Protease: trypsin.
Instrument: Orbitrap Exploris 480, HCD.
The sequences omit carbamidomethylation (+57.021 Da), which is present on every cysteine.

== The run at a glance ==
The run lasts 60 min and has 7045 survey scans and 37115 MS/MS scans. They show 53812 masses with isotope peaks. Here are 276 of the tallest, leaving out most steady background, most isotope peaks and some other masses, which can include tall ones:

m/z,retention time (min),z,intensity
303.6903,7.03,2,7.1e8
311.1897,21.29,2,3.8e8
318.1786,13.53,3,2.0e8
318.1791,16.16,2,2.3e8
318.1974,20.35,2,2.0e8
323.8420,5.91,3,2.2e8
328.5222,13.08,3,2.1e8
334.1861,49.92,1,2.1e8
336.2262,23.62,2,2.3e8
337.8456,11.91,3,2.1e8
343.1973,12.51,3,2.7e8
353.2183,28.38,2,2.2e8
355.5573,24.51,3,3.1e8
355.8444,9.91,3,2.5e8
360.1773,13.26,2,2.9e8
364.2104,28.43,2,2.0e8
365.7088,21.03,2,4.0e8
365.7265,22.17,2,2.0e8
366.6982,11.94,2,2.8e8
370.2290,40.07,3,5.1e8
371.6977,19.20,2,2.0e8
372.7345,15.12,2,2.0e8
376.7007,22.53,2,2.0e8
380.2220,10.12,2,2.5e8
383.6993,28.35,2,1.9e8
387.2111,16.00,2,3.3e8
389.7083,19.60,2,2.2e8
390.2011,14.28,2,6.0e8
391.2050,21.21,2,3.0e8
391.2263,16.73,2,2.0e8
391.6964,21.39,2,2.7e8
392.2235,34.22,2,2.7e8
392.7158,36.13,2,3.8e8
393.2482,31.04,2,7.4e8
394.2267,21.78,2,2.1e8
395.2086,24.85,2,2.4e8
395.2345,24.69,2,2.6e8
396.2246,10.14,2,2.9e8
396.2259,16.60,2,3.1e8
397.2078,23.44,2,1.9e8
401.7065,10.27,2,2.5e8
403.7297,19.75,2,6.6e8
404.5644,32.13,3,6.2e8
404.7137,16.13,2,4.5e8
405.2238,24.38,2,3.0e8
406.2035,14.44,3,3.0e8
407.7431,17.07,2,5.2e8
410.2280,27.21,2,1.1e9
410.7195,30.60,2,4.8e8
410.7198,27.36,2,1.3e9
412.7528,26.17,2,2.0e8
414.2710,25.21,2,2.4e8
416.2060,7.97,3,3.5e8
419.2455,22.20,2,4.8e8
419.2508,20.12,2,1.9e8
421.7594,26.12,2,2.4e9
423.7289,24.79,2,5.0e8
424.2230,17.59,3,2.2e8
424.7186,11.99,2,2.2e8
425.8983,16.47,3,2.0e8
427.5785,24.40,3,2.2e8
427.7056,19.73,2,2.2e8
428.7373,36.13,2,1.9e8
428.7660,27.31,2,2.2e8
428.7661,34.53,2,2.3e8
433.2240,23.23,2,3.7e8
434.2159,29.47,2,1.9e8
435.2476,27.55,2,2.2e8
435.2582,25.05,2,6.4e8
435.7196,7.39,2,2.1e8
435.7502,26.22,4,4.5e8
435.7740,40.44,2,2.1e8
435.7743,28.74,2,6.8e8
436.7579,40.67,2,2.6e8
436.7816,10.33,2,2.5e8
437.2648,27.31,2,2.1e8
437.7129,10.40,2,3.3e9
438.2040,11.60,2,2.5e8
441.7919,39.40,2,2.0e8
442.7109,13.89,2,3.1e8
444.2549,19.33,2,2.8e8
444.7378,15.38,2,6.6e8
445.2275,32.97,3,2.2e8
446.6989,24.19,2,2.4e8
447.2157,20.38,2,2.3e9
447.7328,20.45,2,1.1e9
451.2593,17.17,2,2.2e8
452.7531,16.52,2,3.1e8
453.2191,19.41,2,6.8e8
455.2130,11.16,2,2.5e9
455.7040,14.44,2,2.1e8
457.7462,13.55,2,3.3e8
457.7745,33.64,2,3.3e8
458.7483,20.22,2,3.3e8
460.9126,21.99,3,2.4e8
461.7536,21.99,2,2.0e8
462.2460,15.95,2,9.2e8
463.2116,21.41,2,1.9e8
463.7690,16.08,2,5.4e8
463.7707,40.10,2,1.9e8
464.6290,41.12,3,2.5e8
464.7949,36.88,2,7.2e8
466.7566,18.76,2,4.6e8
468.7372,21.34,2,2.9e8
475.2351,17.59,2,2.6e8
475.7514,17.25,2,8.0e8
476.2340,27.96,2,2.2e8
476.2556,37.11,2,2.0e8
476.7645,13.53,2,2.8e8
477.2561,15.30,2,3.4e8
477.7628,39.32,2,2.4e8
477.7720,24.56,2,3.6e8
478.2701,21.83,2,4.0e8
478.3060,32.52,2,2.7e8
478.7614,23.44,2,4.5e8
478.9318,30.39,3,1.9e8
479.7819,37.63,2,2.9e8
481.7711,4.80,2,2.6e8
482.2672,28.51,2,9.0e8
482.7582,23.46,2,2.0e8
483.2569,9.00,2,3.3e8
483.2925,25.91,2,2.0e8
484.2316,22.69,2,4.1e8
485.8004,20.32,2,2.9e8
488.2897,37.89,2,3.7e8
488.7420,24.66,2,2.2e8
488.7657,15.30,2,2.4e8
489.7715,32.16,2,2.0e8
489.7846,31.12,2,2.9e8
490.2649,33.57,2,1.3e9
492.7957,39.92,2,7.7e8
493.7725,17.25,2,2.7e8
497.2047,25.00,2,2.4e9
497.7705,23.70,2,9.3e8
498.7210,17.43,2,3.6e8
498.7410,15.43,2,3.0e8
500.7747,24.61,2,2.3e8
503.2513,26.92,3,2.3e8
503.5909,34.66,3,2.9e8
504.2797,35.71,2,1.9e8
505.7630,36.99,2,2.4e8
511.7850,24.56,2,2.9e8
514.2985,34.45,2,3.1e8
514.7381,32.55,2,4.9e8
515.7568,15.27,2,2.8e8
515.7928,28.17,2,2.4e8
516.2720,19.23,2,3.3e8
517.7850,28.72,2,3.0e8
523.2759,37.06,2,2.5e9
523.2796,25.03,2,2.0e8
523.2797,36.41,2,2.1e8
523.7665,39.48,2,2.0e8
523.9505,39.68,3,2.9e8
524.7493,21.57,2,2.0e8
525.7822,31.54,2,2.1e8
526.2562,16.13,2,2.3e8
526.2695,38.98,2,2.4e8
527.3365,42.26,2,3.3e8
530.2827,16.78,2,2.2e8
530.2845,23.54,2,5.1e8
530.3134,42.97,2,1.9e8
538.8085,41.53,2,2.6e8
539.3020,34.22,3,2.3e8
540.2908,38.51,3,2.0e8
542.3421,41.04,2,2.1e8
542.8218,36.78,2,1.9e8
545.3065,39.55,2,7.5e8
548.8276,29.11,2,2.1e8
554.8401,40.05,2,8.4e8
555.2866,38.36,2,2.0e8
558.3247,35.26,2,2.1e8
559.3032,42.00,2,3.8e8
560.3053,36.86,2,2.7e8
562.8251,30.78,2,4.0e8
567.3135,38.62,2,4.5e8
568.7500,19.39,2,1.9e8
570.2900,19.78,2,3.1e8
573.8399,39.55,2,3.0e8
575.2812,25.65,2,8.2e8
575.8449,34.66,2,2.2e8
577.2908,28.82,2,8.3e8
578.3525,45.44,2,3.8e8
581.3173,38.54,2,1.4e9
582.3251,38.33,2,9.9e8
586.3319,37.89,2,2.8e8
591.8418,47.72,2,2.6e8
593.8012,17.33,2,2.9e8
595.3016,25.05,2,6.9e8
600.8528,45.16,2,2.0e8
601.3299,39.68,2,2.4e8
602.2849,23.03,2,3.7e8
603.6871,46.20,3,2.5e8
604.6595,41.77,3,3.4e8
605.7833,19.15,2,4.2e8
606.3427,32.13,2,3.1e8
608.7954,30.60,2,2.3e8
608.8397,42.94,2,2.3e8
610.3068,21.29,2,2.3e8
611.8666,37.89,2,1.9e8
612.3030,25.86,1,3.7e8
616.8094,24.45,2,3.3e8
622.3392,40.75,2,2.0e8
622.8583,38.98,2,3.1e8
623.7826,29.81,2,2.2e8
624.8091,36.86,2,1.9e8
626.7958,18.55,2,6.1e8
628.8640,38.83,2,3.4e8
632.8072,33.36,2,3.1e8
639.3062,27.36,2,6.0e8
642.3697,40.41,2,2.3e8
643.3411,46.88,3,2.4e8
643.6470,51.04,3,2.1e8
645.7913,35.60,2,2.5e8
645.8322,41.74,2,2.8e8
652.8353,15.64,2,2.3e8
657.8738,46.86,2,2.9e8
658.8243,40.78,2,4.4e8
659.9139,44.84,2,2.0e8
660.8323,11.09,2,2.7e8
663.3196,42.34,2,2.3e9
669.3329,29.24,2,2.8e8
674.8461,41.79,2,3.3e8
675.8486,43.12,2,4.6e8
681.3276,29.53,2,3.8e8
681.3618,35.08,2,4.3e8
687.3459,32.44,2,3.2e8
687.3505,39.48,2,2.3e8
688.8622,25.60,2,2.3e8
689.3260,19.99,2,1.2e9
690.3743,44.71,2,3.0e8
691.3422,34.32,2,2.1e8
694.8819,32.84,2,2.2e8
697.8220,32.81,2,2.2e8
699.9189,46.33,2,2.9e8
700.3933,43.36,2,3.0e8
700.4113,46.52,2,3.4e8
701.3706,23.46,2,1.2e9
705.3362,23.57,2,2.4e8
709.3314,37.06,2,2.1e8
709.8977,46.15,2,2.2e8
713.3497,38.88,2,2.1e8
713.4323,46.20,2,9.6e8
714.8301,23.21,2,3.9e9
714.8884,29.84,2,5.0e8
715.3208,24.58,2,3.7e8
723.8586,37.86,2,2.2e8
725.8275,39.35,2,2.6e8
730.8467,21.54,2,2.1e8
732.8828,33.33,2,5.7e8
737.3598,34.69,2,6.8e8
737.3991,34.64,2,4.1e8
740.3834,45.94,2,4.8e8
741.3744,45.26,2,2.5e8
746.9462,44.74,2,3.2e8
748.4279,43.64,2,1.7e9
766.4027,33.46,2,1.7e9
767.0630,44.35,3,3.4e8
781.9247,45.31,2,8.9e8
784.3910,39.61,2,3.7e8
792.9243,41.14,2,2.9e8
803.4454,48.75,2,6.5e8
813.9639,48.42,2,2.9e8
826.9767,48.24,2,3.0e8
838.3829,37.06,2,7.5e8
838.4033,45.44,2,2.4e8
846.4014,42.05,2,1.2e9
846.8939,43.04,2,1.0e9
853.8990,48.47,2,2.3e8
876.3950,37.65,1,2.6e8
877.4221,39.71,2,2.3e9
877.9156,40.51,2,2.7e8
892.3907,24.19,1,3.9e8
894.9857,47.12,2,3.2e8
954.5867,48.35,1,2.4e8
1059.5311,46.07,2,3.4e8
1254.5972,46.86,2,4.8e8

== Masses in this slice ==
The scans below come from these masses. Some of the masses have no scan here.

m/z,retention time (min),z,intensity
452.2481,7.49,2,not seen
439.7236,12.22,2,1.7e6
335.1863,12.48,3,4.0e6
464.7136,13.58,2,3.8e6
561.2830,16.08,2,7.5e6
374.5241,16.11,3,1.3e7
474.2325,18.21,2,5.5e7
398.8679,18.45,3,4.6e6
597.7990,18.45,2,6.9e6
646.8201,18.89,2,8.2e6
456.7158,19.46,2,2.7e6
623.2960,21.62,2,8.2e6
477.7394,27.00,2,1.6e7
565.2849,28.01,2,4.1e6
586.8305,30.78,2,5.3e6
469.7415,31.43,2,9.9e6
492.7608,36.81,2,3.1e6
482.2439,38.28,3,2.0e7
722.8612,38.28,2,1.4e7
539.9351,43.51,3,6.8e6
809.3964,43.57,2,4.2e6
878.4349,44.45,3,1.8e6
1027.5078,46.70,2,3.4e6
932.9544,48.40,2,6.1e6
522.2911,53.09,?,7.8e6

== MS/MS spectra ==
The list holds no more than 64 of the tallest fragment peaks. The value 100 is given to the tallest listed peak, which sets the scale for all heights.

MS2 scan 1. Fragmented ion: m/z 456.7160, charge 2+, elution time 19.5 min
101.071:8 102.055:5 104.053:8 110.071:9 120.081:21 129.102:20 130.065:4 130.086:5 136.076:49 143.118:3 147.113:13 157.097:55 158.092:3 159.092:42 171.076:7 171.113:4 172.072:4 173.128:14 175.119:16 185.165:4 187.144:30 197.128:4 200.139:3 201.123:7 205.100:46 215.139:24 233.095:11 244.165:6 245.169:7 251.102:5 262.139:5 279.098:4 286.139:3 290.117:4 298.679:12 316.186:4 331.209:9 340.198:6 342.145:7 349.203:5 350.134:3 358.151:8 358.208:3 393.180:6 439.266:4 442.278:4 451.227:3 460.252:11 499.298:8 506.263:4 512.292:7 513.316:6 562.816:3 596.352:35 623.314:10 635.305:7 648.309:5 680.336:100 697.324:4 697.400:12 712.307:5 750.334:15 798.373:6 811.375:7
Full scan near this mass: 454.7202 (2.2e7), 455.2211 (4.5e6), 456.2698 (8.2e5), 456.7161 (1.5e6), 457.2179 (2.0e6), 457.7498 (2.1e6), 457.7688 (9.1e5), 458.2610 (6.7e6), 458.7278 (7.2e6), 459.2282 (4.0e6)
Peaks accounted for: 175.119 (y1 +R), 331.209 (y3 +VG), 460.252 (y4 +E), 623.314 (y5 +Y), 680.336 (y6 +G), 811.375 (y7 +M), 233.095 (b2 +TM), 290.117 (b3 +G), 158.092 (y1-NH3), 205.100 (a2), 286.139 (int EVG), 350.134 (int GYE), 102.055 (imm E), 104.053 (imm M), 136.076 (imm Y)
Likeliest peptide: TMGYEVGR
Conf.: 0.99
Lower-ranked matches: none close

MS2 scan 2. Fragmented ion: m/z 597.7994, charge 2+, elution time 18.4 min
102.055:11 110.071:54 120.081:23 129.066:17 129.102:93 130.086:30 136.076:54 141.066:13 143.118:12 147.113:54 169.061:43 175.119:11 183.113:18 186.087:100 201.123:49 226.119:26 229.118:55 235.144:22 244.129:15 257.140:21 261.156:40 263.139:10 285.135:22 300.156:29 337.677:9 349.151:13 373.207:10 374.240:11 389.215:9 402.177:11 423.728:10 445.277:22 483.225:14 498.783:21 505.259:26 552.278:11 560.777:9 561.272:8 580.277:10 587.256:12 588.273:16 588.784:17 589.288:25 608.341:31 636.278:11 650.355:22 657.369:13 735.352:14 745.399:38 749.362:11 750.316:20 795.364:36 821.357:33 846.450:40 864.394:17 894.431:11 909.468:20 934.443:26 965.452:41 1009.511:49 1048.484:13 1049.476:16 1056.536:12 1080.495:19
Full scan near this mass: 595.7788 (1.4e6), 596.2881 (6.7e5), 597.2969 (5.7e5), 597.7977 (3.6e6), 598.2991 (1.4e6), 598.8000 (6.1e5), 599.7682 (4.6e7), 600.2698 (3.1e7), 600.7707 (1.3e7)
Peaks accounted for: 147.113 (y1 +K), 261.156 (y2 +N), 374.240 (y3 +L), 445.277 (y4 +A), 608.341 (y5 +Y), 745.399 (y6 +H), 373.207 (y6^2+), 846.450 (y7 +T), 423.728 (y7^2+), 1009.511 (y8 +Y), 505.259 (y8^2+), 186.087 (b2 +GQ), 349.151 (b3 +Y), 587.256 (b5 +TH), 750.316 (b6 +Y), 821.357 (b7 +A), 934.443 (b8 +L), 1048.484 (b9 +N), 129.102 (y1-H2O), 130.086 (y1-NH3), 244.129 (y2-NH3), 560.777 (y9-NH3^2+), 169.061 (b2-NH3), 402.177 (b7-H2O^2+), 589.288 (parent-NH3^2+), 110.071 (imm H), 136.076 (imm Y)
Likeliest peptide: GQYTHYALNK
Conf.: 0.99
Lower-ranked matches: none close

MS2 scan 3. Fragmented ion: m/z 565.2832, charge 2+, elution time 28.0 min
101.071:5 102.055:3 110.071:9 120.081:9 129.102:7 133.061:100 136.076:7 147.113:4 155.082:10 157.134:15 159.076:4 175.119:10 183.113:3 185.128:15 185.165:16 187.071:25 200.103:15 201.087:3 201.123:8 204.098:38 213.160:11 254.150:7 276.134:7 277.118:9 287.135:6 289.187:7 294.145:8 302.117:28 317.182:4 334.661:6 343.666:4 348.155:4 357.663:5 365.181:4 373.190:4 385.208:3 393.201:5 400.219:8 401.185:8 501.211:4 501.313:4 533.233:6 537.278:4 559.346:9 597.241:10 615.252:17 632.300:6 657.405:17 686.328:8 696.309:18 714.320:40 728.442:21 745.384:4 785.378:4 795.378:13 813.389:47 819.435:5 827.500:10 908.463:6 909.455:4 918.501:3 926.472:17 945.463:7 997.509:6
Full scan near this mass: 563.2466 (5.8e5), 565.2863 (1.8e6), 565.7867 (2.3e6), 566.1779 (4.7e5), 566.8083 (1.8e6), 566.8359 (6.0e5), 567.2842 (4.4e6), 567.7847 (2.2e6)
Peaks accounted for: 133.061 (y1 +N), 204.098 (y2 +A), 317.182 (y3 +L), 277.118 (b2 +EF), 501.211 (b4 +SH), 615.252 (b5 +N), 714.320 (b6 +V), 357.663 (b6^2+), 813.389 (b7 +V), 926.472 (b8 +L), 997.509 (b9 +A), 187.071 (y2-NH3), 597.241 (b5-H2O), 696.309 (b6-H2O), 795.378 (b7-H2O), 908.463 (b8-H2O), 909.455 (b8-NH3), 102.055 (a1), 686.328 (a6), 157.134 (int LA-CO), 185.128 (int LA), 185.165 (int VL-CO), 213.160 (int VL), 110.071 (imm H), 120.081 (imm F)
Likeliest peptide: EFSHNVVLAN
Conf.: 0.99
Lower-ranked matches: none close

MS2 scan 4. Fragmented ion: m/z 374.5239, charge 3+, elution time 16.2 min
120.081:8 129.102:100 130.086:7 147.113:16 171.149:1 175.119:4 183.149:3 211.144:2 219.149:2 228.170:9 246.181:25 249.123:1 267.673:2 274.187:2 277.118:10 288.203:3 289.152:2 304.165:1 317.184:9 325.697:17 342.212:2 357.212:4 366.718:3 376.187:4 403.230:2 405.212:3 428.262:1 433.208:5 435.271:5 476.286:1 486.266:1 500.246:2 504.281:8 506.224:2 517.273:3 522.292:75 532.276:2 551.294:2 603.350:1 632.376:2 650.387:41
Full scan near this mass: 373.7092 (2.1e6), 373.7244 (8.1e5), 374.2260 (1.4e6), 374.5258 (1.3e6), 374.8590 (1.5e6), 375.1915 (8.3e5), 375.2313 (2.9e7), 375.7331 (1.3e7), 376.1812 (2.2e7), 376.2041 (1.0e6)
Peaks accounted for: 175.119 (y1 +R), 274.187 (y2 +V), 403.230 (y3 +E), 517.273 (y4 +N), 506.224 (b4), 500.246 (y4-NH3), 120.081 (imm F)
Likeliest peptide: FKDDVNEVR
Conf.: 0.90
Lower-ranked matches: none close

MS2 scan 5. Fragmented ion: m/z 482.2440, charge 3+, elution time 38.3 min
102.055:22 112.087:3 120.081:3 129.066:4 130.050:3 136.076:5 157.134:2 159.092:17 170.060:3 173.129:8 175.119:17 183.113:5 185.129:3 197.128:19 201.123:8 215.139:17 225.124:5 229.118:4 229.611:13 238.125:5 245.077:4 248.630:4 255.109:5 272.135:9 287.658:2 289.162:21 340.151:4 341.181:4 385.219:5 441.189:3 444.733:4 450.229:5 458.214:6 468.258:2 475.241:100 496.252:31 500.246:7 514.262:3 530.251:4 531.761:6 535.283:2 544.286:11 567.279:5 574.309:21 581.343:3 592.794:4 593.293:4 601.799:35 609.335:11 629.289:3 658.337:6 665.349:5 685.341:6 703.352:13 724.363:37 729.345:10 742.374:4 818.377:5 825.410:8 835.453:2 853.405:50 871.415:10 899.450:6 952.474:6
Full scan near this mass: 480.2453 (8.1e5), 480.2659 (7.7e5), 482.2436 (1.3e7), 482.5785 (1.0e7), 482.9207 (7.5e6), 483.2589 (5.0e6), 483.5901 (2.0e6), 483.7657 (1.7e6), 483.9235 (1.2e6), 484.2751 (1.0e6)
Peaks accounted for: 175.119 (y1 +R), 289.162 (y2 +N), 475.241 (y3 +W), 238.125 (y3^2+), 574.309 (y4 +V), 287.658 (y4^2+), 703.352 (y5 +E), 818.377 (y6 +D), 544.286 (y8^2+ +RL), 601.799 (y9^2+ +D), 658.337 (y10^2+ +I), 514.262 (b4), 742.374 (b6 +LD), 871.415 (b7 +E), 272.135 (y2-NH3), 458.214 (y3-NH3), 229.611 (y3-NH3^2+), 685.341 (y5-H2O), 535.283 (y8-H2O^2+), 592.794 (y9-H2O^2+), 225.124 (b2-H2O), 340.151 (b3-H2O), 496.252 (b4-H2O), 248.630 (b4-H2O^2+), 609.335 (b5-H2O), 724.363 (b6-H2O), 853.405 (b7-H2O), 952.474 (b8-H2O), 102.055 (a1), 215.139 (a2), 201.123 (int ID-CO), 229.118 (int ID), 245.077 (int DE), 385.219 (int IDR), 500.246 (int DRLD), 112.087 (imm R-NH3), 159.092 (imm W), 593.293 (y9-H2O^2+ iso1)
Likeliest peptide: EIDRLDEVWNR
Conf.: 0.99
Lower-ranked matches: none close

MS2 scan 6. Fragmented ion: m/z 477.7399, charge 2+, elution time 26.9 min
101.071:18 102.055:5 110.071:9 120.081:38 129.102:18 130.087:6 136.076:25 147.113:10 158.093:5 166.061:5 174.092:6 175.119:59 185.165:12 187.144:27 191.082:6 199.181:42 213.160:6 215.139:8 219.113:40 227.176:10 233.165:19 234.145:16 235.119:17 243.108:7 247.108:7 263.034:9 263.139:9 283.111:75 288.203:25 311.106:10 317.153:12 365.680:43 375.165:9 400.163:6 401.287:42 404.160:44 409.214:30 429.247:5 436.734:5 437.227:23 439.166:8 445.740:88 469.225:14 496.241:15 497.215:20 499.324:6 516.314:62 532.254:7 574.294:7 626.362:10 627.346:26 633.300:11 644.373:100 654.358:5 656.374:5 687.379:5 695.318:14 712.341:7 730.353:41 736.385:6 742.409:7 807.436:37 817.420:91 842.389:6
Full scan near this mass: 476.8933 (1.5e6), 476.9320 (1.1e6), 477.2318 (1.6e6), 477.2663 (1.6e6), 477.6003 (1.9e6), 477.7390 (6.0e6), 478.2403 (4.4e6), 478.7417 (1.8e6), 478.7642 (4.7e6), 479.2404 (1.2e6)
Peaks accounted for: 175.119 (y1 +R), 288.203 (y2 +I), 401.287 (y3 +L), 516.314 (y4 +D), 644.373 (y5 +Q), 807.436 (y6 +Y), 311.106 (b2 +M[+15.9949]Y), 439.166 (b3 +Q), 158.093 (y1-NH3), 626.362 (y5-H2O), 627.346 (y5-NH3), 247.108 (b2-CH4SO), 375.165 (b3-CH4SO), 283.111 (a2), 445.740 (parent-CH4SO^2+), 469.225 (parent-NH3^2+), 101.071 (imm Q), 136.076 (imm Y)
Likeliest peptide: M[+15.9949]YQDLIR
Conf.: 0.99
Lower-ranked matches: none close

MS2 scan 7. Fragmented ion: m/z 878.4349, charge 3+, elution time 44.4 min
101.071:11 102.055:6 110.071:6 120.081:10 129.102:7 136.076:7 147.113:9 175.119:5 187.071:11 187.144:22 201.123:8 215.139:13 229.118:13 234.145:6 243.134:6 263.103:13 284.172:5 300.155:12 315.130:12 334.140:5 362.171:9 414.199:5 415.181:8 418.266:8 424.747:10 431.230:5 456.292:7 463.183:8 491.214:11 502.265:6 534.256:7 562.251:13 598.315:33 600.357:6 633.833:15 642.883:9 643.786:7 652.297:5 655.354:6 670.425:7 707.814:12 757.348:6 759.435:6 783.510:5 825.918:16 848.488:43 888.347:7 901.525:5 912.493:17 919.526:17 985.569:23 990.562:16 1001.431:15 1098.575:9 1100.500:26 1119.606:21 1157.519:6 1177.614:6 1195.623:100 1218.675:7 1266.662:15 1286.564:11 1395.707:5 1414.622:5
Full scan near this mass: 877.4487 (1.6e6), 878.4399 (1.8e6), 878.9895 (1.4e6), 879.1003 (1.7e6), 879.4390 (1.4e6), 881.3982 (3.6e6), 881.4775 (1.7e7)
Peaks accounted for: 147.113 (y1 +K), 234.145 (y2 +S), 418.266 (y4 +AI), 848.488 (y8), 424.747 (y8^2+), 919.526 (y9 +A), 990.562 (y10 +A), 1119.606 (y11 +E), 1218.675 (y12 +V), 888.347 (b9), 1001.431 (b10 +L), 1100.500 (b11 +V), 1157.519 (b12 +G), 1286.564 (b13 +E), 643.786 (b13^2+), 1414.622 (b14 +Q), 707.814 (b14^2+), 757.348 (b15^2+ +V), 129.102 (y1-H2O), 201.123 (y4-NH3^2+), 300.155 (int VEA), 315.130 (int GEQ), 414.199 (int VGEQ), 431.230 (int PYGI), 502.265 (int PYGIA), 101.071 (imm Q), 102.055 (imm E), 110.071 (imm H), 120.081 (imm F), 136.076 (imm Y)
Likeliest peptide: TSGGGDHFELVGEQVEAAPYGIAISK picked at isotope +1
Conf.: 0.99
Lower-ranked matches: none close

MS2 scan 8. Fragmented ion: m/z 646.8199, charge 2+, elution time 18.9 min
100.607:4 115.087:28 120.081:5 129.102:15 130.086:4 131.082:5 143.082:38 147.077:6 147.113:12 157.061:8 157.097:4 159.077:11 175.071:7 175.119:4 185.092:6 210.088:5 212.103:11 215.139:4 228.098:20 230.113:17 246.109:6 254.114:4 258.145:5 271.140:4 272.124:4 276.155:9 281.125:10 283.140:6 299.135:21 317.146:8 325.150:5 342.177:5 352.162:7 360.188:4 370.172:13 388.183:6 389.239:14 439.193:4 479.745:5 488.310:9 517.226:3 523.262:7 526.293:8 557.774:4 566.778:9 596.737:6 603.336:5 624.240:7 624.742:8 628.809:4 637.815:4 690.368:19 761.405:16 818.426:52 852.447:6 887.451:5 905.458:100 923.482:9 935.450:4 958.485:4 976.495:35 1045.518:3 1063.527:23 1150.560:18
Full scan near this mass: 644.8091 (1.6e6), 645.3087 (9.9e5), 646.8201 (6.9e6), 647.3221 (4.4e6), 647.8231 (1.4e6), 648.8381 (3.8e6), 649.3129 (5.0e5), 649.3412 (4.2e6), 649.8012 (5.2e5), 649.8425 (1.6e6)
Peaks accounted for: 147.113 (y1 +K), 276.155 (y2 +E), 389.239 (y3 +L), 488.310 (y4 +V), 603.336 (y5 +D), 690.368 (y6 +S), 761.405 (y7 +A), 818.426 (y8 +G), 905.458 (y9 +S), 976.495 (y10 +A), 1063.527 (y11 +S), 1150.560 (y12 +S), 143.082 (b2 +AA), 230.113 (b3 +S), 317.146 (b4 +S), 388.183 (b5 +A), 129.102 (y1-H2O), 130.086 (y1-NH3), 258.145 (y2-H2O), 887.451 (y9-H2O), 958.485 (y10-H2O), 479.745 (y10-H2O^2+), 1045.518 (y11-H2O), 523.262 (y11-H2O^2+), 566.778 (y12-H2O^2+), 212.103 (b3-H2O), 299.135 (b4-H2O), 370.172 (b5-H2O), 115.087 (a2), 360.188 (a5), 637.815 (parent-H2O^2+), 131.082 (int AS-CO), 147.077 (int SS-CO), 157.061 (int SS-H2O), 159.077 (int AS), 175.071 (int SS), 228.098 (int ASS-H2O), 246.109 (int ASS)
Likeliest peptide: AASSASGASDVLEK
Conf.: 0.99
Lower-ranked matches: none close

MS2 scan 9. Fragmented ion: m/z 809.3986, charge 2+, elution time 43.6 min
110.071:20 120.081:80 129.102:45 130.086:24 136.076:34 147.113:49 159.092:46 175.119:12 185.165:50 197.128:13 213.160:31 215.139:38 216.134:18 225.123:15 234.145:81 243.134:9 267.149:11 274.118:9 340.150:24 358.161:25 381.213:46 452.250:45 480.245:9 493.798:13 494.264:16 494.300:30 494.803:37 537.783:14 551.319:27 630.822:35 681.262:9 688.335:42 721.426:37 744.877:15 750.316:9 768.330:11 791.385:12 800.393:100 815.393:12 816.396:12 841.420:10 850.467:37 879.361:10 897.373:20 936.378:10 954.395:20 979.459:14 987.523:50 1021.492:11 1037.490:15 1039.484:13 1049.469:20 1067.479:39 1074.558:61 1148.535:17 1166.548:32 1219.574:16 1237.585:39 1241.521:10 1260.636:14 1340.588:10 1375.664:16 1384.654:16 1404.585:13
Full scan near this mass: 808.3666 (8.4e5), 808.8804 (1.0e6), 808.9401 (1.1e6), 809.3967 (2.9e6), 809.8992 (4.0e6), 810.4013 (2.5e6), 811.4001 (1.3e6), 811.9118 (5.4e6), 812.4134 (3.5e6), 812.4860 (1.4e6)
Peaks accounted for: 147.113 (y1 +K), 234.145 (y2 +S), 381.213 (y3 +F), 452.250 (y4 +A), 551.319 (y5 +V), 721.426 (y7 +GI), 850.467 (y8 +E), 987.523 (y9 +H), 494.264 (y9^2+), 1074.558 (y10 +S), 537.783 (y10^2+), 1260.636 (y11 +W), 630.822 (y11^2+), 1375.664 (y12 +D), 688.335 (y12^2+), 744.877 (y13^2+ +L), 243.134 (b2 +EL), 358.161 (b3 +D), 768.330 (b6 +WSH), 897.373 (b7 +E), 954.395 (b8 +G), 1067.479 (b9 +I), 1166.548 (b10 +V), 1237.585 (b11 +A), 1384.654 (b12 +F), 129.102 (y1-H2O), 130.086 (y1-NH3), 216.134 (y2-H2O), 225.123 (b2-H2O), 340.150 (b3-H2O), 750.316 (b6-H2O), 879.361 (b7-H2O), 936.378 (b8-H2O), 1049.469 (b9-H2O), 1148.535 (b10-H2O), 1219.574 (b11-H2O), 215.139 (a2), 1039.484 (a9), 800.393 (parent-H2O^2+), 185.165 (int IV-CO), 213.160 (int IV), 274.118 (int WS), 110.071 (imm H), 120.081 (imm F), 159.092 (imm W)
Likeliest peptide: ELDWSHEGIVAFSK
Conf.: 0.99
Lower-ranked matches: none close

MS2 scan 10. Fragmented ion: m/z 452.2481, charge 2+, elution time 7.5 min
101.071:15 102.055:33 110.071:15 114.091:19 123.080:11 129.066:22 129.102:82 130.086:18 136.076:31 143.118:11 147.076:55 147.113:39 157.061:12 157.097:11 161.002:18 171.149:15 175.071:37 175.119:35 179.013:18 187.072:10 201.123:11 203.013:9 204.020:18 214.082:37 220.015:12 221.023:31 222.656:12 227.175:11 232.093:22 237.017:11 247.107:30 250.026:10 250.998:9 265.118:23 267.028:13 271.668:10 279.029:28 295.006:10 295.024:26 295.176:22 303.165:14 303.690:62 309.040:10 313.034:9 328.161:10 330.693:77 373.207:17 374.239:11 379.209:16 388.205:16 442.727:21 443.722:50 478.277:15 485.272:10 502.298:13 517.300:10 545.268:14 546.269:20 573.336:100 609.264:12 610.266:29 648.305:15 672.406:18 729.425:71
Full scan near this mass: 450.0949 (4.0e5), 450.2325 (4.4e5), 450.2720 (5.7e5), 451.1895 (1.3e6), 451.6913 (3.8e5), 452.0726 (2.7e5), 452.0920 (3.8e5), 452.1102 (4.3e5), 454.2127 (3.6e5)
Peaks accounted for: 147.113 (y1 +K), 374.239 (y3 +QV), 502.298 (y4 +Q), 573.336 (y5 +A), 672.406 (y6 +V), 729.425 (y7 +G), 175.071 (b2 +SS), 232.093 (b3 +G), 129.102 (y1-H2O), 130.086 (y1-NH3), 485.272 (y4-NH3), 157.061 (b2-H2O), 214.082 (b3-H2O), 147.076 (a2), 328.161 (int AQQ), 101.071 (imm Q)
Likeliest peptide: SSGVAQQVK
Conf.: 0.99
Lower-ranked matches: none close

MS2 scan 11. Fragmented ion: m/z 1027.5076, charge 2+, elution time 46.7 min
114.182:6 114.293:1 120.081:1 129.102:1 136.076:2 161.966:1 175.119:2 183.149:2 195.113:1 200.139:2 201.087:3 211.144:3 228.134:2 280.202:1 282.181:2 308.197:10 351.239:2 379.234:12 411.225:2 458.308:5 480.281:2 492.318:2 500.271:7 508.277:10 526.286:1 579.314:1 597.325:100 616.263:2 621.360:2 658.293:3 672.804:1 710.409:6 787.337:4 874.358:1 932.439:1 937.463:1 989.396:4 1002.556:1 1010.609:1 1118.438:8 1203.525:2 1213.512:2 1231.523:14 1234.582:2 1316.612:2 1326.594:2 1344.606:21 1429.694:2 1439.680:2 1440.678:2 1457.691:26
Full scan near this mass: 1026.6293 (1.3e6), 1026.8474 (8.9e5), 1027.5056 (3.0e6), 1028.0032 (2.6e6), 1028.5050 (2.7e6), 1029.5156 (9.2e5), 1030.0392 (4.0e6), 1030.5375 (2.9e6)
Peaks accounted for: 500.271 (y5), 597.325 (y6 +P), 710.409 (y7 +L), 658.293 (b5), 787.337 (b6 +E), 989.396 (b8 +SD), 1118.438 (b9 +E), 1231.523 (b10 +L), 616.263 (b10^2+), 1344.606 (b11 +I), 672.804 (b11^2+), 1457.691 (b12 +L), 201.087 (y2-H2O), 579.314 (y6-H2O), 937.463 (y17-NH3^2+), 1213.512 (b10-H2O), 1326.594 (b11-H2O), 1439.680 (b12-H2O), 1203.525 (a10), 1316.612 (a11), 1429.694 (a12), 183.149 (int LP-CO), 195.113 (int PP), 211.144 (int LP), 282.181 (int PLA), 308.197 (int LPP), 379.234 (int PPLA), 411.225 (int PLAE), 508.277 (int PPLAE), 136.076 (imm Y), 1440.678 (b12-H2O iso1)
Likeliest peptide: YTQQHESDELILPPLAEA
Conf.: 0.99
Lower-ranked matches: none close

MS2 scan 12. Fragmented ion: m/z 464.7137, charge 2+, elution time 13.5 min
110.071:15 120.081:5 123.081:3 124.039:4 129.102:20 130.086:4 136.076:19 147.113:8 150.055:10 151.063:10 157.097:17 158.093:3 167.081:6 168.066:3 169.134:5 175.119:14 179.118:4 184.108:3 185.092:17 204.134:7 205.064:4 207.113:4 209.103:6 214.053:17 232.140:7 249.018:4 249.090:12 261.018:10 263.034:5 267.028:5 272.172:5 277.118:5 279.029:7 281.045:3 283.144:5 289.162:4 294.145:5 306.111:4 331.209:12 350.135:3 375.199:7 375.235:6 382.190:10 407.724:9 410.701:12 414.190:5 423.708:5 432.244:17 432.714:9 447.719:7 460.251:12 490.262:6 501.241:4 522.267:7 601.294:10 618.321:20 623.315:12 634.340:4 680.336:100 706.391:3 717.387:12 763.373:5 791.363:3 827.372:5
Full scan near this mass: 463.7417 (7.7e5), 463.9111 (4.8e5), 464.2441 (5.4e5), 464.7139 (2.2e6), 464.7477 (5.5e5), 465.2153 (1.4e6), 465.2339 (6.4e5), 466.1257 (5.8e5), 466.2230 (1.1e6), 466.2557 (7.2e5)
Compared with scan 1, this peptide measures about 16.00 Da heavier. Recurring here: that scan's y1, y3, y4, y5 and y6. Shifted by that mass: that scan's b2 to 249.090, b3 to 306.111, y7 to 827.372.
Peaks accounted for: 175.119 (y1 +R), 232.140 (y2 +G), 331.209 (y3 +V), 460.251 (y4 +E), 623.315 (y5 +Y), 680.336 (y6 +G), 827.372 (y7 +M[+15.9949]), 414.190 (y7^2+), 249.090 (b2 +TM[+15.9949]), 306.111 (b3 +G), 158.093 (y1-NH3), 763.373 (y7-CH4SO), 382.190 (y7-CH4SO^2+), 185.092 (b2-CH4SO), 432.714 (parent-CH4SO^2+), 350.135 (int GYE), 136.076 (imm Y)
Likeliest peptide: TM[+15.9949]GYEVGR
Conf.: 0.99
Lower-ranked matches: none close

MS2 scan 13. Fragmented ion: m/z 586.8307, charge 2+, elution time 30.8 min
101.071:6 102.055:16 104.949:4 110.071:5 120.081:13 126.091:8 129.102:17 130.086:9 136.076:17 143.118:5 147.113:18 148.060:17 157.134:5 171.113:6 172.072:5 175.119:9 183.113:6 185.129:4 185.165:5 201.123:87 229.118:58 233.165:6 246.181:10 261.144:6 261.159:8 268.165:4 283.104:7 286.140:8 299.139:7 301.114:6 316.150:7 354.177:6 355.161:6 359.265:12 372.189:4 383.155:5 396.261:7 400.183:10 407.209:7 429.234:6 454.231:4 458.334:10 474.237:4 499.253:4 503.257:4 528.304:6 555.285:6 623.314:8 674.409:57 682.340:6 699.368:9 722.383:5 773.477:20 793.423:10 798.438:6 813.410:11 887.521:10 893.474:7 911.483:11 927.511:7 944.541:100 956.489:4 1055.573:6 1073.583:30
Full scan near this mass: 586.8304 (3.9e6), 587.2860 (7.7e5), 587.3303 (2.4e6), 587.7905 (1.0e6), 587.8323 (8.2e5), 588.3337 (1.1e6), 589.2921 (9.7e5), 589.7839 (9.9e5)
Peaks accounted for: 147.113 (y1 +K), 246.181 (y2 +V), 359.265 (y3 +L), 458.334 (y4 +V), 674.409 (y6 +SE), 773.477 (y7 +V), 887.521 (y8 +N), 944.541 (y9 +G), 1073.583 (y10 +E), 229.118 (b2 +VE), 286.140 (b3 +G), 400.183 (b4 +N), 499.253 (b5 +V), 129.102 (y1-H2O), 130.086 (y1-NH3), 927.511 (y9-NH3), 1055.573 (y10-H2O), 383.155 (b4-NH3), 201.123 (a2), 372.189 (a4), 172.072 (int GN), 283.104 (int EGN-H2O), 301.114 (int EGN), 316.150 (int VSE), 429.234 (int SEVL), 102.055 (imm E)
Likeliest peptide: VEGNVSEVLVK
Conf.: 0.99
Lower-ranked matches: none close

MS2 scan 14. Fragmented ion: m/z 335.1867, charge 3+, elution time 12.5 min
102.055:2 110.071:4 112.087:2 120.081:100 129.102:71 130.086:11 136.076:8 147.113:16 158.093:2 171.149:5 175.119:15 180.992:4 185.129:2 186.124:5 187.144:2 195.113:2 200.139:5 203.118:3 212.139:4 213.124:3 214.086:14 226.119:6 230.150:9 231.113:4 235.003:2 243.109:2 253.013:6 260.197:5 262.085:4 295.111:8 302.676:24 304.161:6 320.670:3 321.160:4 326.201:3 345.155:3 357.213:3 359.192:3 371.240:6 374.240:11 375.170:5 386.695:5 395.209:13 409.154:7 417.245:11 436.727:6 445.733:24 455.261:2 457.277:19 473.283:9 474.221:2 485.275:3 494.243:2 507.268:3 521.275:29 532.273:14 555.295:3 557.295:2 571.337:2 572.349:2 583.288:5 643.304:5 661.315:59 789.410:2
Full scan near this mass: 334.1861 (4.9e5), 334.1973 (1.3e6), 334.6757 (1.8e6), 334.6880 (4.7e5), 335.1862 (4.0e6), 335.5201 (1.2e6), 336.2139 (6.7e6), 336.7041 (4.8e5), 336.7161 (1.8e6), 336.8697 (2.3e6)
Peaks accounted for: 175.119 (y1 +R), 304.161 (y2 +E), 417.245 (y3 +I), 532.273 (y4 +D), 661.315 (y5 +E), 789.410 (y6 +K), 395.209 (y6^2+), 445.733 (y7^2+ +T), 158.093 (y1-NH3), 643.304 (y5-H2O), 386.695 (y6-NH3^2+), 436.727 (y7-H2O^2+), 187.144 (a2), 359.192 (int TKE), 474.221 (int TKED), 102.055 (imm E), 112.087 (imm R-NH3)
Likeliest peptide: ITKEDIER
Conf.: 0.99
Lower-ranked matches: none close

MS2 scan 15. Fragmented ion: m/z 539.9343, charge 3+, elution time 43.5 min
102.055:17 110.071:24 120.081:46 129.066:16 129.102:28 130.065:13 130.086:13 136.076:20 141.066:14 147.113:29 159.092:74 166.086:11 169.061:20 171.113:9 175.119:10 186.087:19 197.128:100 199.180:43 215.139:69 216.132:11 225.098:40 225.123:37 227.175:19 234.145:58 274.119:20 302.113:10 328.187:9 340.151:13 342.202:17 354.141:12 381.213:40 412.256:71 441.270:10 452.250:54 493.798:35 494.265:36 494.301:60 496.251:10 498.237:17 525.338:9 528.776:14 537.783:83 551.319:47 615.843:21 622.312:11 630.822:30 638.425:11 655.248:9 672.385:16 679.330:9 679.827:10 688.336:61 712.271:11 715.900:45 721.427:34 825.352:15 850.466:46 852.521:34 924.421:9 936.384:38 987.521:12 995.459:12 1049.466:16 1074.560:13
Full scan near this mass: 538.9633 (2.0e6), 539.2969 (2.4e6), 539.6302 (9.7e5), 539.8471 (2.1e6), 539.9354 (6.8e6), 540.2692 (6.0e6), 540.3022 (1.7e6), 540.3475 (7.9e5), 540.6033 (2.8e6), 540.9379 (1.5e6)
The same neutral mass as scan 9, at another charge and at about the same time. Recurring here: that scan's y7, y8, y9, y9^2+, y10, y10^2+, y11^2+ and y12^2+.
Peaks accounted for: 147.113 (y1 +K), 234.145 (y2 +S), 381.213 (y3 +F), 452.250 (y4 +A), 551.319 (y5 +V), 721.427 (y7 +GI), 850.466 (y8 +E), 987.521 (y9 +H), 494.265 (y9^2+), 1074.560 (y10 +S), 537.783 (y10^2+), 630.822 (y11^2+ +W), 688.336 (y12^2+ +D), 129.102 (y1-H2O), 130.086 (y1-NH3), 216.132 (y2-H2O), 528.776 (y10-H2O^2+), 622.312 (y11-NH3^2+), 679.330 (y12-H2O^2+), 679.827 (y12-NH3^2+), 225.123 (b2-H2O), 340.151 (b3-H2O), 936.384 (b8-H2O), 1049.466 (b9-H2O), 102.055 (a1), 215.139 (a2), 171.113 (int GI), 225.098 (int SH), 274.119 (int WS), 302.113 (int DW), 354.141 (int SHE), 110.071 (imm H), 120.081 (imm F), 159.092 (imm W)
Likeliest peptide: ELDWSHEGIVAFSK
Conf.: 0.99
Lower-ranked matches: none close
Probably mixed in: ILDVLIPPAK (2+, m/z 539.85): 227.175 (b2), 342.202 (b3), 412.256 (y4), 441.270 (b4), 525.338 (y5), 638.425 (y6), 852.521 (y8)

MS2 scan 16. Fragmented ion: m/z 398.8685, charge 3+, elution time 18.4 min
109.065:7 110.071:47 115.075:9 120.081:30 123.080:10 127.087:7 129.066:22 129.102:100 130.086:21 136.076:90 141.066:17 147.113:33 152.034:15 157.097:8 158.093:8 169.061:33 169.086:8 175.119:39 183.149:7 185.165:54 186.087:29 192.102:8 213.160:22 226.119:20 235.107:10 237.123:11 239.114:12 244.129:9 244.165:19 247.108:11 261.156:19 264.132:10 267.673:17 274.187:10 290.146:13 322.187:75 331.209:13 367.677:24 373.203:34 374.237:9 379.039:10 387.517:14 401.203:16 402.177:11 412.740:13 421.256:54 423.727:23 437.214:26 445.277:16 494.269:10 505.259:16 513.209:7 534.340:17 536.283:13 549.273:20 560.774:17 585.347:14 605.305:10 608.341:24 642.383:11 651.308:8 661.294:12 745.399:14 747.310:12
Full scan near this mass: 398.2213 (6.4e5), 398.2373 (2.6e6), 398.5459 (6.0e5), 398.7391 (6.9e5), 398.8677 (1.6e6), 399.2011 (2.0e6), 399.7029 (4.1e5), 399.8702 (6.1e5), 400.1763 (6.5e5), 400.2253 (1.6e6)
The same neutral mass as scan 2, at another charge and at about the same time. Recurring here: scan 2's y2, y3, y4, y5, y6, y6^2+, y7^2+ and y8^2+.
Peaks accounted for: 147.113 (y1 +K), 261.156 (y2 +N), 374.237 (y3 +L), 445.277 (y4 +A), 608.341 (y5 +Y), 745.399 (y6 +H), 373.203 (y6^2+), 423.727 (y7^2+ +T), 505.259 (y8^2+ +Y), 186.087 (b2 +GQ), 129.102 (y1-H2O), 130.086 (y1-NH3), 244.129 (y2-NH3), 560.774 (y9-NH3^2+), 169.061 (b2-NH3), 402.177 (b7-H2O^2+), 158.093 (a2), 110.071 (imm H), 136.076 (imm Y)
Likeliest peptide: GQYTHYALNK
Conf.: 0.99
Lower-ranked matches: none close

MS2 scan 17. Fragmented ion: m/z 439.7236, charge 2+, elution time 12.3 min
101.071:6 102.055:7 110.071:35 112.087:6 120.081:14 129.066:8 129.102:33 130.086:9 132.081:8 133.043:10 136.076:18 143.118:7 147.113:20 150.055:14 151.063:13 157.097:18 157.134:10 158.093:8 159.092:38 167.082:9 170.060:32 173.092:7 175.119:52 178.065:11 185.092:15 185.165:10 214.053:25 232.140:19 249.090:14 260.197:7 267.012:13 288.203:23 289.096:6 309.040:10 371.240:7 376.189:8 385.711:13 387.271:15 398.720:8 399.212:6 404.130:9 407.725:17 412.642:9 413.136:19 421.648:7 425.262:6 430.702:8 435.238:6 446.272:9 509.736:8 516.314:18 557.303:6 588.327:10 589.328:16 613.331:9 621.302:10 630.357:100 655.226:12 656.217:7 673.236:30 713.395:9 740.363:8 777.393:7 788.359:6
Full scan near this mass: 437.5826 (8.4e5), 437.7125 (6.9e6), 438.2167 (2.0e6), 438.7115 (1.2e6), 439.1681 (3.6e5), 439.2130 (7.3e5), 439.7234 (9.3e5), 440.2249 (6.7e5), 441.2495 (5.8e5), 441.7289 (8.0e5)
Peaks accounted for: 175.119 (y1 +R), 288.203 (y2 +L), 387.271 (y3 +V), 516.314 (y4 +E), 630.357 (y5 +N), 777.393 (y6 +M[+15.9949]), 249.090 (b2 +TM[+15.9949]), 158.093 (y1-NH3), 613.331 (y5-NH3), 713.395 (y6-CH4SO), 185.092 (b2-CH4SO), 407.725 (parent-CH4SO^2+), 102.055 (imm E), 112.087 (imm R-NH3)
Likeliest peptide: TM[+15.9949]NEVLR
Conf.: 0.99
Lower-ranked matches: none close

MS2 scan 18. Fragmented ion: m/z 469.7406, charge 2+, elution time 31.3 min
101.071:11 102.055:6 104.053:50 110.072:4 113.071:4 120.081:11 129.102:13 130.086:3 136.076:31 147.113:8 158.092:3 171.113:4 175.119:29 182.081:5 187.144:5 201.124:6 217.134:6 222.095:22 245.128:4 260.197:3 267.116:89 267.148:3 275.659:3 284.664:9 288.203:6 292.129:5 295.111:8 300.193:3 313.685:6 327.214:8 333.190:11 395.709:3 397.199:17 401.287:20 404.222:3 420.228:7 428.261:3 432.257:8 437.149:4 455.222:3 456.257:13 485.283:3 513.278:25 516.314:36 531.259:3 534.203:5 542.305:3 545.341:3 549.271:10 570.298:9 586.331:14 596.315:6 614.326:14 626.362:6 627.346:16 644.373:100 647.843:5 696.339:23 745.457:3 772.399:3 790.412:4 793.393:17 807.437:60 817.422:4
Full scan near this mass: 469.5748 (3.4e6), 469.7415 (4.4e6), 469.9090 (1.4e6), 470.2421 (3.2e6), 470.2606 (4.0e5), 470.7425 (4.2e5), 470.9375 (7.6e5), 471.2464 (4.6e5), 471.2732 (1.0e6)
Relative to scan 6, the neutral mass is about 16.00 Da lighter. The peaks in common include scan 6's y1, y2, y3, y4, y5 and y6. Shifted by that mass: that scan's b2 to 295.111.
Peaks accounted for: 175.119 (y1 +R), 288.203 (y2 +I), 401.287 (y3 +L), 516.314 (y4 +D), 644.373 (y5 +Q), 807.437 (y6 +Y), 404.222 (y6^2+), 295.111 (b2 +MY), 158.092 (y1-NH3), 626.362 (y5-H2O), 627.346 (y5-NH3), 313.685 (y5-H2O^2+), 790.412 (y6-NH3), 395.709 (y6-NH3^2+), 267.116 (a2), 292.129 (int YQ), 101.071 (imm Q), 104.053 (imm M), 136.076 (imm Y)
Likeliest peptide: MYQDLIR
Conf.: 0.99
Lower-ranked matches: none close
Probably mixed in: RAVEGTPFECLK (3+, m/z 469.58): 147.113 (y1), 260.197 (y2), 327.214 (b3), 420.228 (y3), 456.257 (b4), 513.278 (b5), 549.271 (y4), 614.326 (b6), 696.339 (y5), 793.393 (y6)

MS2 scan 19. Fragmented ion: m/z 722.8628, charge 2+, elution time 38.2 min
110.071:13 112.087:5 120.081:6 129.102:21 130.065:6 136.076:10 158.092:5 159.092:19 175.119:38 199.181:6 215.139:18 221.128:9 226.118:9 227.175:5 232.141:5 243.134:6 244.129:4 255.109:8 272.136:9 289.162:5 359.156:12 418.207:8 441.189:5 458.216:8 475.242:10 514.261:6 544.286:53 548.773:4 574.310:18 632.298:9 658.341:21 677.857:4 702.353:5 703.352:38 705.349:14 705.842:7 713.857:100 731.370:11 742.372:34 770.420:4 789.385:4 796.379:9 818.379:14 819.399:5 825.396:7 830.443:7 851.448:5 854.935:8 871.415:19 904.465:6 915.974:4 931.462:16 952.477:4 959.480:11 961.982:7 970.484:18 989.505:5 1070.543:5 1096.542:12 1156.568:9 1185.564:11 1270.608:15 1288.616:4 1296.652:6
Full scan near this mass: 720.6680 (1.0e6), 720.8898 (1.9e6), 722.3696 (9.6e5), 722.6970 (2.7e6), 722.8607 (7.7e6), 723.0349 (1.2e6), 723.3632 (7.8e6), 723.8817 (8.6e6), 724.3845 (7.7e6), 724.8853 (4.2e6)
Same neutral mass as scan 5, at another charge and at about the same time. Shared peaks include scan 5's y1, y2, y3, y4, y5, y6, y8^2+ and y10^2+.
Peaks accounted for: 175.119 (y1 +R), 289.162 (y2 +N), 475.242 (y3 +W), 574.310 (y4 +V), 703.352 (y5 +E), 818.379 (y6 +D), 931.462 (y7 +L), 544.286 (y8^2+ +R), 658.341 (y10^2+ +ID), 243.134 (b2 +EI), 514.261 (b4 +DR), 742.372 (b6 +LD), 871.415 (b7 +E), 970.484 (b8 +V), 1156.568 (b9 +W), 1270.608 (b10 +N), 158.092 (y1-NH3), 272.136 (y2-NH3), 458.216 (y3-NH3), 1070.543 (y8-NH3), 1185.564 (y9-NH3), 952.477 (b8-H2O), 215.139 (a2), 713.857 (parent-H2O^2+), 112.087 (imm R-NH3), 159.092 (imm W)
Likeliest peptide: EIDRLDEVWNR
Conf.: 0.99
Lower-ranked matches: none close

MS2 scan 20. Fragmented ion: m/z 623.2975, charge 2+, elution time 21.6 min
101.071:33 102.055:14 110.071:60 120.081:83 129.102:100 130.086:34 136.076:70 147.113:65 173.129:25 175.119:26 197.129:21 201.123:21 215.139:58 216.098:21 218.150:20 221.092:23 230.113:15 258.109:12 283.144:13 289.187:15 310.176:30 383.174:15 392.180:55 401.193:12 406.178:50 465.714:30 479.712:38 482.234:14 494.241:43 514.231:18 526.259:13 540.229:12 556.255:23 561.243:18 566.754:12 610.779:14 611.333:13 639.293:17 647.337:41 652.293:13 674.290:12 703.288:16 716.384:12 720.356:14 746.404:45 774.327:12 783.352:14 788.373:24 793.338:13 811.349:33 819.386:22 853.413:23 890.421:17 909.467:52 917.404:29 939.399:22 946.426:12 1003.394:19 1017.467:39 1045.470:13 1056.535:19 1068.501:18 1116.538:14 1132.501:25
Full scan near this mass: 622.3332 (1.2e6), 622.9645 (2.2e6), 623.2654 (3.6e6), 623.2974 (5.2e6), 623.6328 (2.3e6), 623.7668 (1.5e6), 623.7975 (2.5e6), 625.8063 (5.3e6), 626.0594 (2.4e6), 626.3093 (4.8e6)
Peaks accounted for: 147.113 (y1 +K), 310.176 (y2 +Y), 788.373 (y6), 917.404 (y7 +E), 1045.470 (y8 +Q), 1132.501 (y9 +S), 566.754 (y9^2+), 201.123 (b2 +IS), 129.102 (y1-H2O), 130.086 (y1-NH3), 853.413 (y7-CH4SO), 514.231 (y8-H2O^2+), 1068.501 (y9-CH4SO), 173.129 (a2), 101.071 (imm Q), 102.055 (imm E), 136.076 (imm Y)
Likeliest peptide: ISQEM[+15.9949]M[+15.9949]ALYK
Conf.: 0.99
Lower-ranked matches: none close
Probably mixed in: YGAHGTSHFYVTQEAAK (3+, m/z 622.96): 218.150 (y2), 221.092 (b2), 289.187 (y3), 647.337 (y6), 674.290 (b7), 746.404 (y7), 811.349 (b8), 909.467 (y8), 1056.535 (y9)

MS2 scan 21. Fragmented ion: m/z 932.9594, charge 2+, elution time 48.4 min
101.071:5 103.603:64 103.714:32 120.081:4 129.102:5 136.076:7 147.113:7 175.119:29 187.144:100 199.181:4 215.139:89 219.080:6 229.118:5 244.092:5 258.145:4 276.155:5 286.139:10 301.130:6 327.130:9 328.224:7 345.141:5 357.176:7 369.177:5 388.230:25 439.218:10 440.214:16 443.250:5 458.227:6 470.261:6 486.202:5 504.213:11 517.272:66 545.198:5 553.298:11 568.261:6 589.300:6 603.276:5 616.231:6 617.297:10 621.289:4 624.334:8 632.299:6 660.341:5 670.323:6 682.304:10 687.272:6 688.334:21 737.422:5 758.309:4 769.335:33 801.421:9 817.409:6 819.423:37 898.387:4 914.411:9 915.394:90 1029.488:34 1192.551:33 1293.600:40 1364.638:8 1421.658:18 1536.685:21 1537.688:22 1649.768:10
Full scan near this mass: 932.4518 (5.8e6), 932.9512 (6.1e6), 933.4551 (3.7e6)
Peaks accounted for: 147.113 (y1 +K), 276.155 (y2 +E), 439.218 (y3 +Y), 568.261 (y4 +E), 682.304 (y5 +N), 769.335 (y6 +S), 1029.488 (y8 +LF), 1192.551 (y9 +Y), 1293.600 (y10 +T), 1364.638 (y11 +A), 1421.658 (y12 +G), 1536.685 (y13 +D), 1649.768 (y14 +L), 215.139 (b2 +TL), 328.224 (b3 +L), 443.250 (b4 +D), 129.102 (y1-H2O), 258.145 (y2-H2O), 898.387 (y7-H2O), 553.298 (b6-H2O), 817.409 (b8-H2O), 187.144 (a2), 229.118 (int LD), 244.092 (int NE), 286.139 (int LDG), 345.141 (int DGAT), 357.176 (int LDGA), 120.081 (imm F), 136.076 (imm Y), 1537.688 (y13 iso1)
Likeliest peptide: TLLDGATYLFSNEYEK picked at isotope +1
Conf.: 0.99
Lower-ranked matches: none close

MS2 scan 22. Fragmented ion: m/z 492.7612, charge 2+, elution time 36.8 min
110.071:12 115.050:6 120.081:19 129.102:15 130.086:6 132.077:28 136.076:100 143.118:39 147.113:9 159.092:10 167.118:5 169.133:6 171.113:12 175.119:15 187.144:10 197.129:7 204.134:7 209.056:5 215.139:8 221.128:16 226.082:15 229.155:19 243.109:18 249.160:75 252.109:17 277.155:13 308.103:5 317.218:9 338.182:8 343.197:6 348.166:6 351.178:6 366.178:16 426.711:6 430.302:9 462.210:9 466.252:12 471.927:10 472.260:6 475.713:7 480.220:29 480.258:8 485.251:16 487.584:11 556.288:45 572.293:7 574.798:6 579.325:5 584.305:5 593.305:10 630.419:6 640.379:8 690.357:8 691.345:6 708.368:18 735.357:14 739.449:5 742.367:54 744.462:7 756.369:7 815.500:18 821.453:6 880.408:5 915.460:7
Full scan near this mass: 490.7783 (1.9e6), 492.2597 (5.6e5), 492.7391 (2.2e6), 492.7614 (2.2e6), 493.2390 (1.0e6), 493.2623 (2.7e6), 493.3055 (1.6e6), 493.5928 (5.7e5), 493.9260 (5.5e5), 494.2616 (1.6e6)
Peaks accounted for: 229.155 (y2 +PL), 343.197 (y3 +N), 480.258 (y4 +H), 579.325 (y5 +V), 708.368 (y6 +E), 821.453 (y7 +I), 277.155 (b2 +YI), 756.369 (b6), 690.357 (y6-H2O), 691.345 (y6-NH3), 249.160 (a2), 348.166 (int EVH-H2O), 351.178 (int VHN), 366.178 (int EVH), 480.220 (int EVHN), 110.071 (imm H), 136.076 (imm Y)
Likeliest peptide: YIEVHNPL
Conf.: 0.95
Lower-ranked matches: none close

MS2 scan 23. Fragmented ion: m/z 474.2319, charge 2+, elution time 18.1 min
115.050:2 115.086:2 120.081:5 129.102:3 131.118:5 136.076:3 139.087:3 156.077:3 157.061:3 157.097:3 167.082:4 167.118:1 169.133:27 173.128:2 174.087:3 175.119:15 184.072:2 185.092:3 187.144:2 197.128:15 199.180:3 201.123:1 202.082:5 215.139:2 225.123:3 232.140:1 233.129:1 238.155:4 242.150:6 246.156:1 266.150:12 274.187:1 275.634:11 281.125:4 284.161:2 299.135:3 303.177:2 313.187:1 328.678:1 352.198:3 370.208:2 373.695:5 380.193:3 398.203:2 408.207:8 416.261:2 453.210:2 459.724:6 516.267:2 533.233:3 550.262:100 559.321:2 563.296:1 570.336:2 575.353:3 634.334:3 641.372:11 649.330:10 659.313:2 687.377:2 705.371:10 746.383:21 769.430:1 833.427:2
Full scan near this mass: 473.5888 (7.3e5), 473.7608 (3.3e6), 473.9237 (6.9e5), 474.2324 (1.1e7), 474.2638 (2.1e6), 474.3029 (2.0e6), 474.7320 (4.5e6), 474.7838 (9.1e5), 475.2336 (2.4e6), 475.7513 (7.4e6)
Peaks accounted for: 175.119 (y1 +R), 453.210 (y3 +YD), 550.262 (y4 +P), 275.634 (y4^2+), 649.330 (y5 +V), 746.383 (y6 +P), 373.695 (y6^2+), 115.050 (b2 +GG), 202.082 (b3 +S), 299.135 (b4 +P), 398.203 (b5 +V), 533.233 (y4-NH3), 408.207 (y7-H2O^2+), 184.072 (b3-H2O), 281.125 (b4-H2O), 380.193 (b5-H2O), 174.087 (a3), 370.208 (a5), 157.097 (int SP-CO), 167.082 (int SP-H2O), 169.133 (int PV-CO), 185.092 (int SP), 197.128 (int PV), 266.150 (int SPV-H2O), 284.161 (int SPV), 136.076 (imm Y)
Likeliest peptide: GGSPVPYDR
Conf.: 0.99
Lower-ranked matches: none close
Probably mixed in: IQAAM[+15.9949]IAGR (2+, m/z 473.76): 232.140 (y2), 242.150 (b2), 303.177 (y3), 313.187 (b3), 416.261 (y4), 563.296 (y5), 634.334 (y6), 705.371 (y7), 833.427 (y8)

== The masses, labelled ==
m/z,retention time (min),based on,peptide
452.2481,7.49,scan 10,SSGVAQQVK
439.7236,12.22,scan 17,TM[+15.9949]NEVLR
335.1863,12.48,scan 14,ITKEDIER
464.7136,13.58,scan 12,TM[+15.9949]GYEVGR
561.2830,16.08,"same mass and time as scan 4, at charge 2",FKDDVNEVR
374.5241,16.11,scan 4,FKDDVNEVR
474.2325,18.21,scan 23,GGSPVPYDR
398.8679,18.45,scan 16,GQYTHYALNK
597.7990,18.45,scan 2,GQYTHYALNK
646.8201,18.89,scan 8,AASSASGASDVLEK
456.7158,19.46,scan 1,TMGYEVGR
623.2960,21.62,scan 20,ISQEM[+15.9949]M[+15.9949]ALYK
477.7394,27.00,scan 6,M[+15.9949]YQDLIR
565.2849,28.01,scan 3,EFSHNVVLAN
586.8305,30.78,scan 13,VEGNVSEVLVK
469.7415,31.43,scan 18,MYQDLIR
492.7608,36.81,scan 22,YIEVHNPL
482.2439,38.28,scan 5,EIDRLDEVWNR
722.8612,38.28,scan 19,EIDRLDEVWNR
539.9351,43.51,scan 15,ELDWSHEGIVAFSK
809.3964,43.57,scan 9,ELDWSHEGIVAFSK
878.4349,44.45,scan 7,TSGGGDHFELVGEQVEAAPYGIAISK picked at isotope +1
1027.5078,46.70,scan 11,YTQQHESDELILPPLAEA
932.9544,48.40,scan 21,TLLDGATYLFSNEYEK picked at isotope +1
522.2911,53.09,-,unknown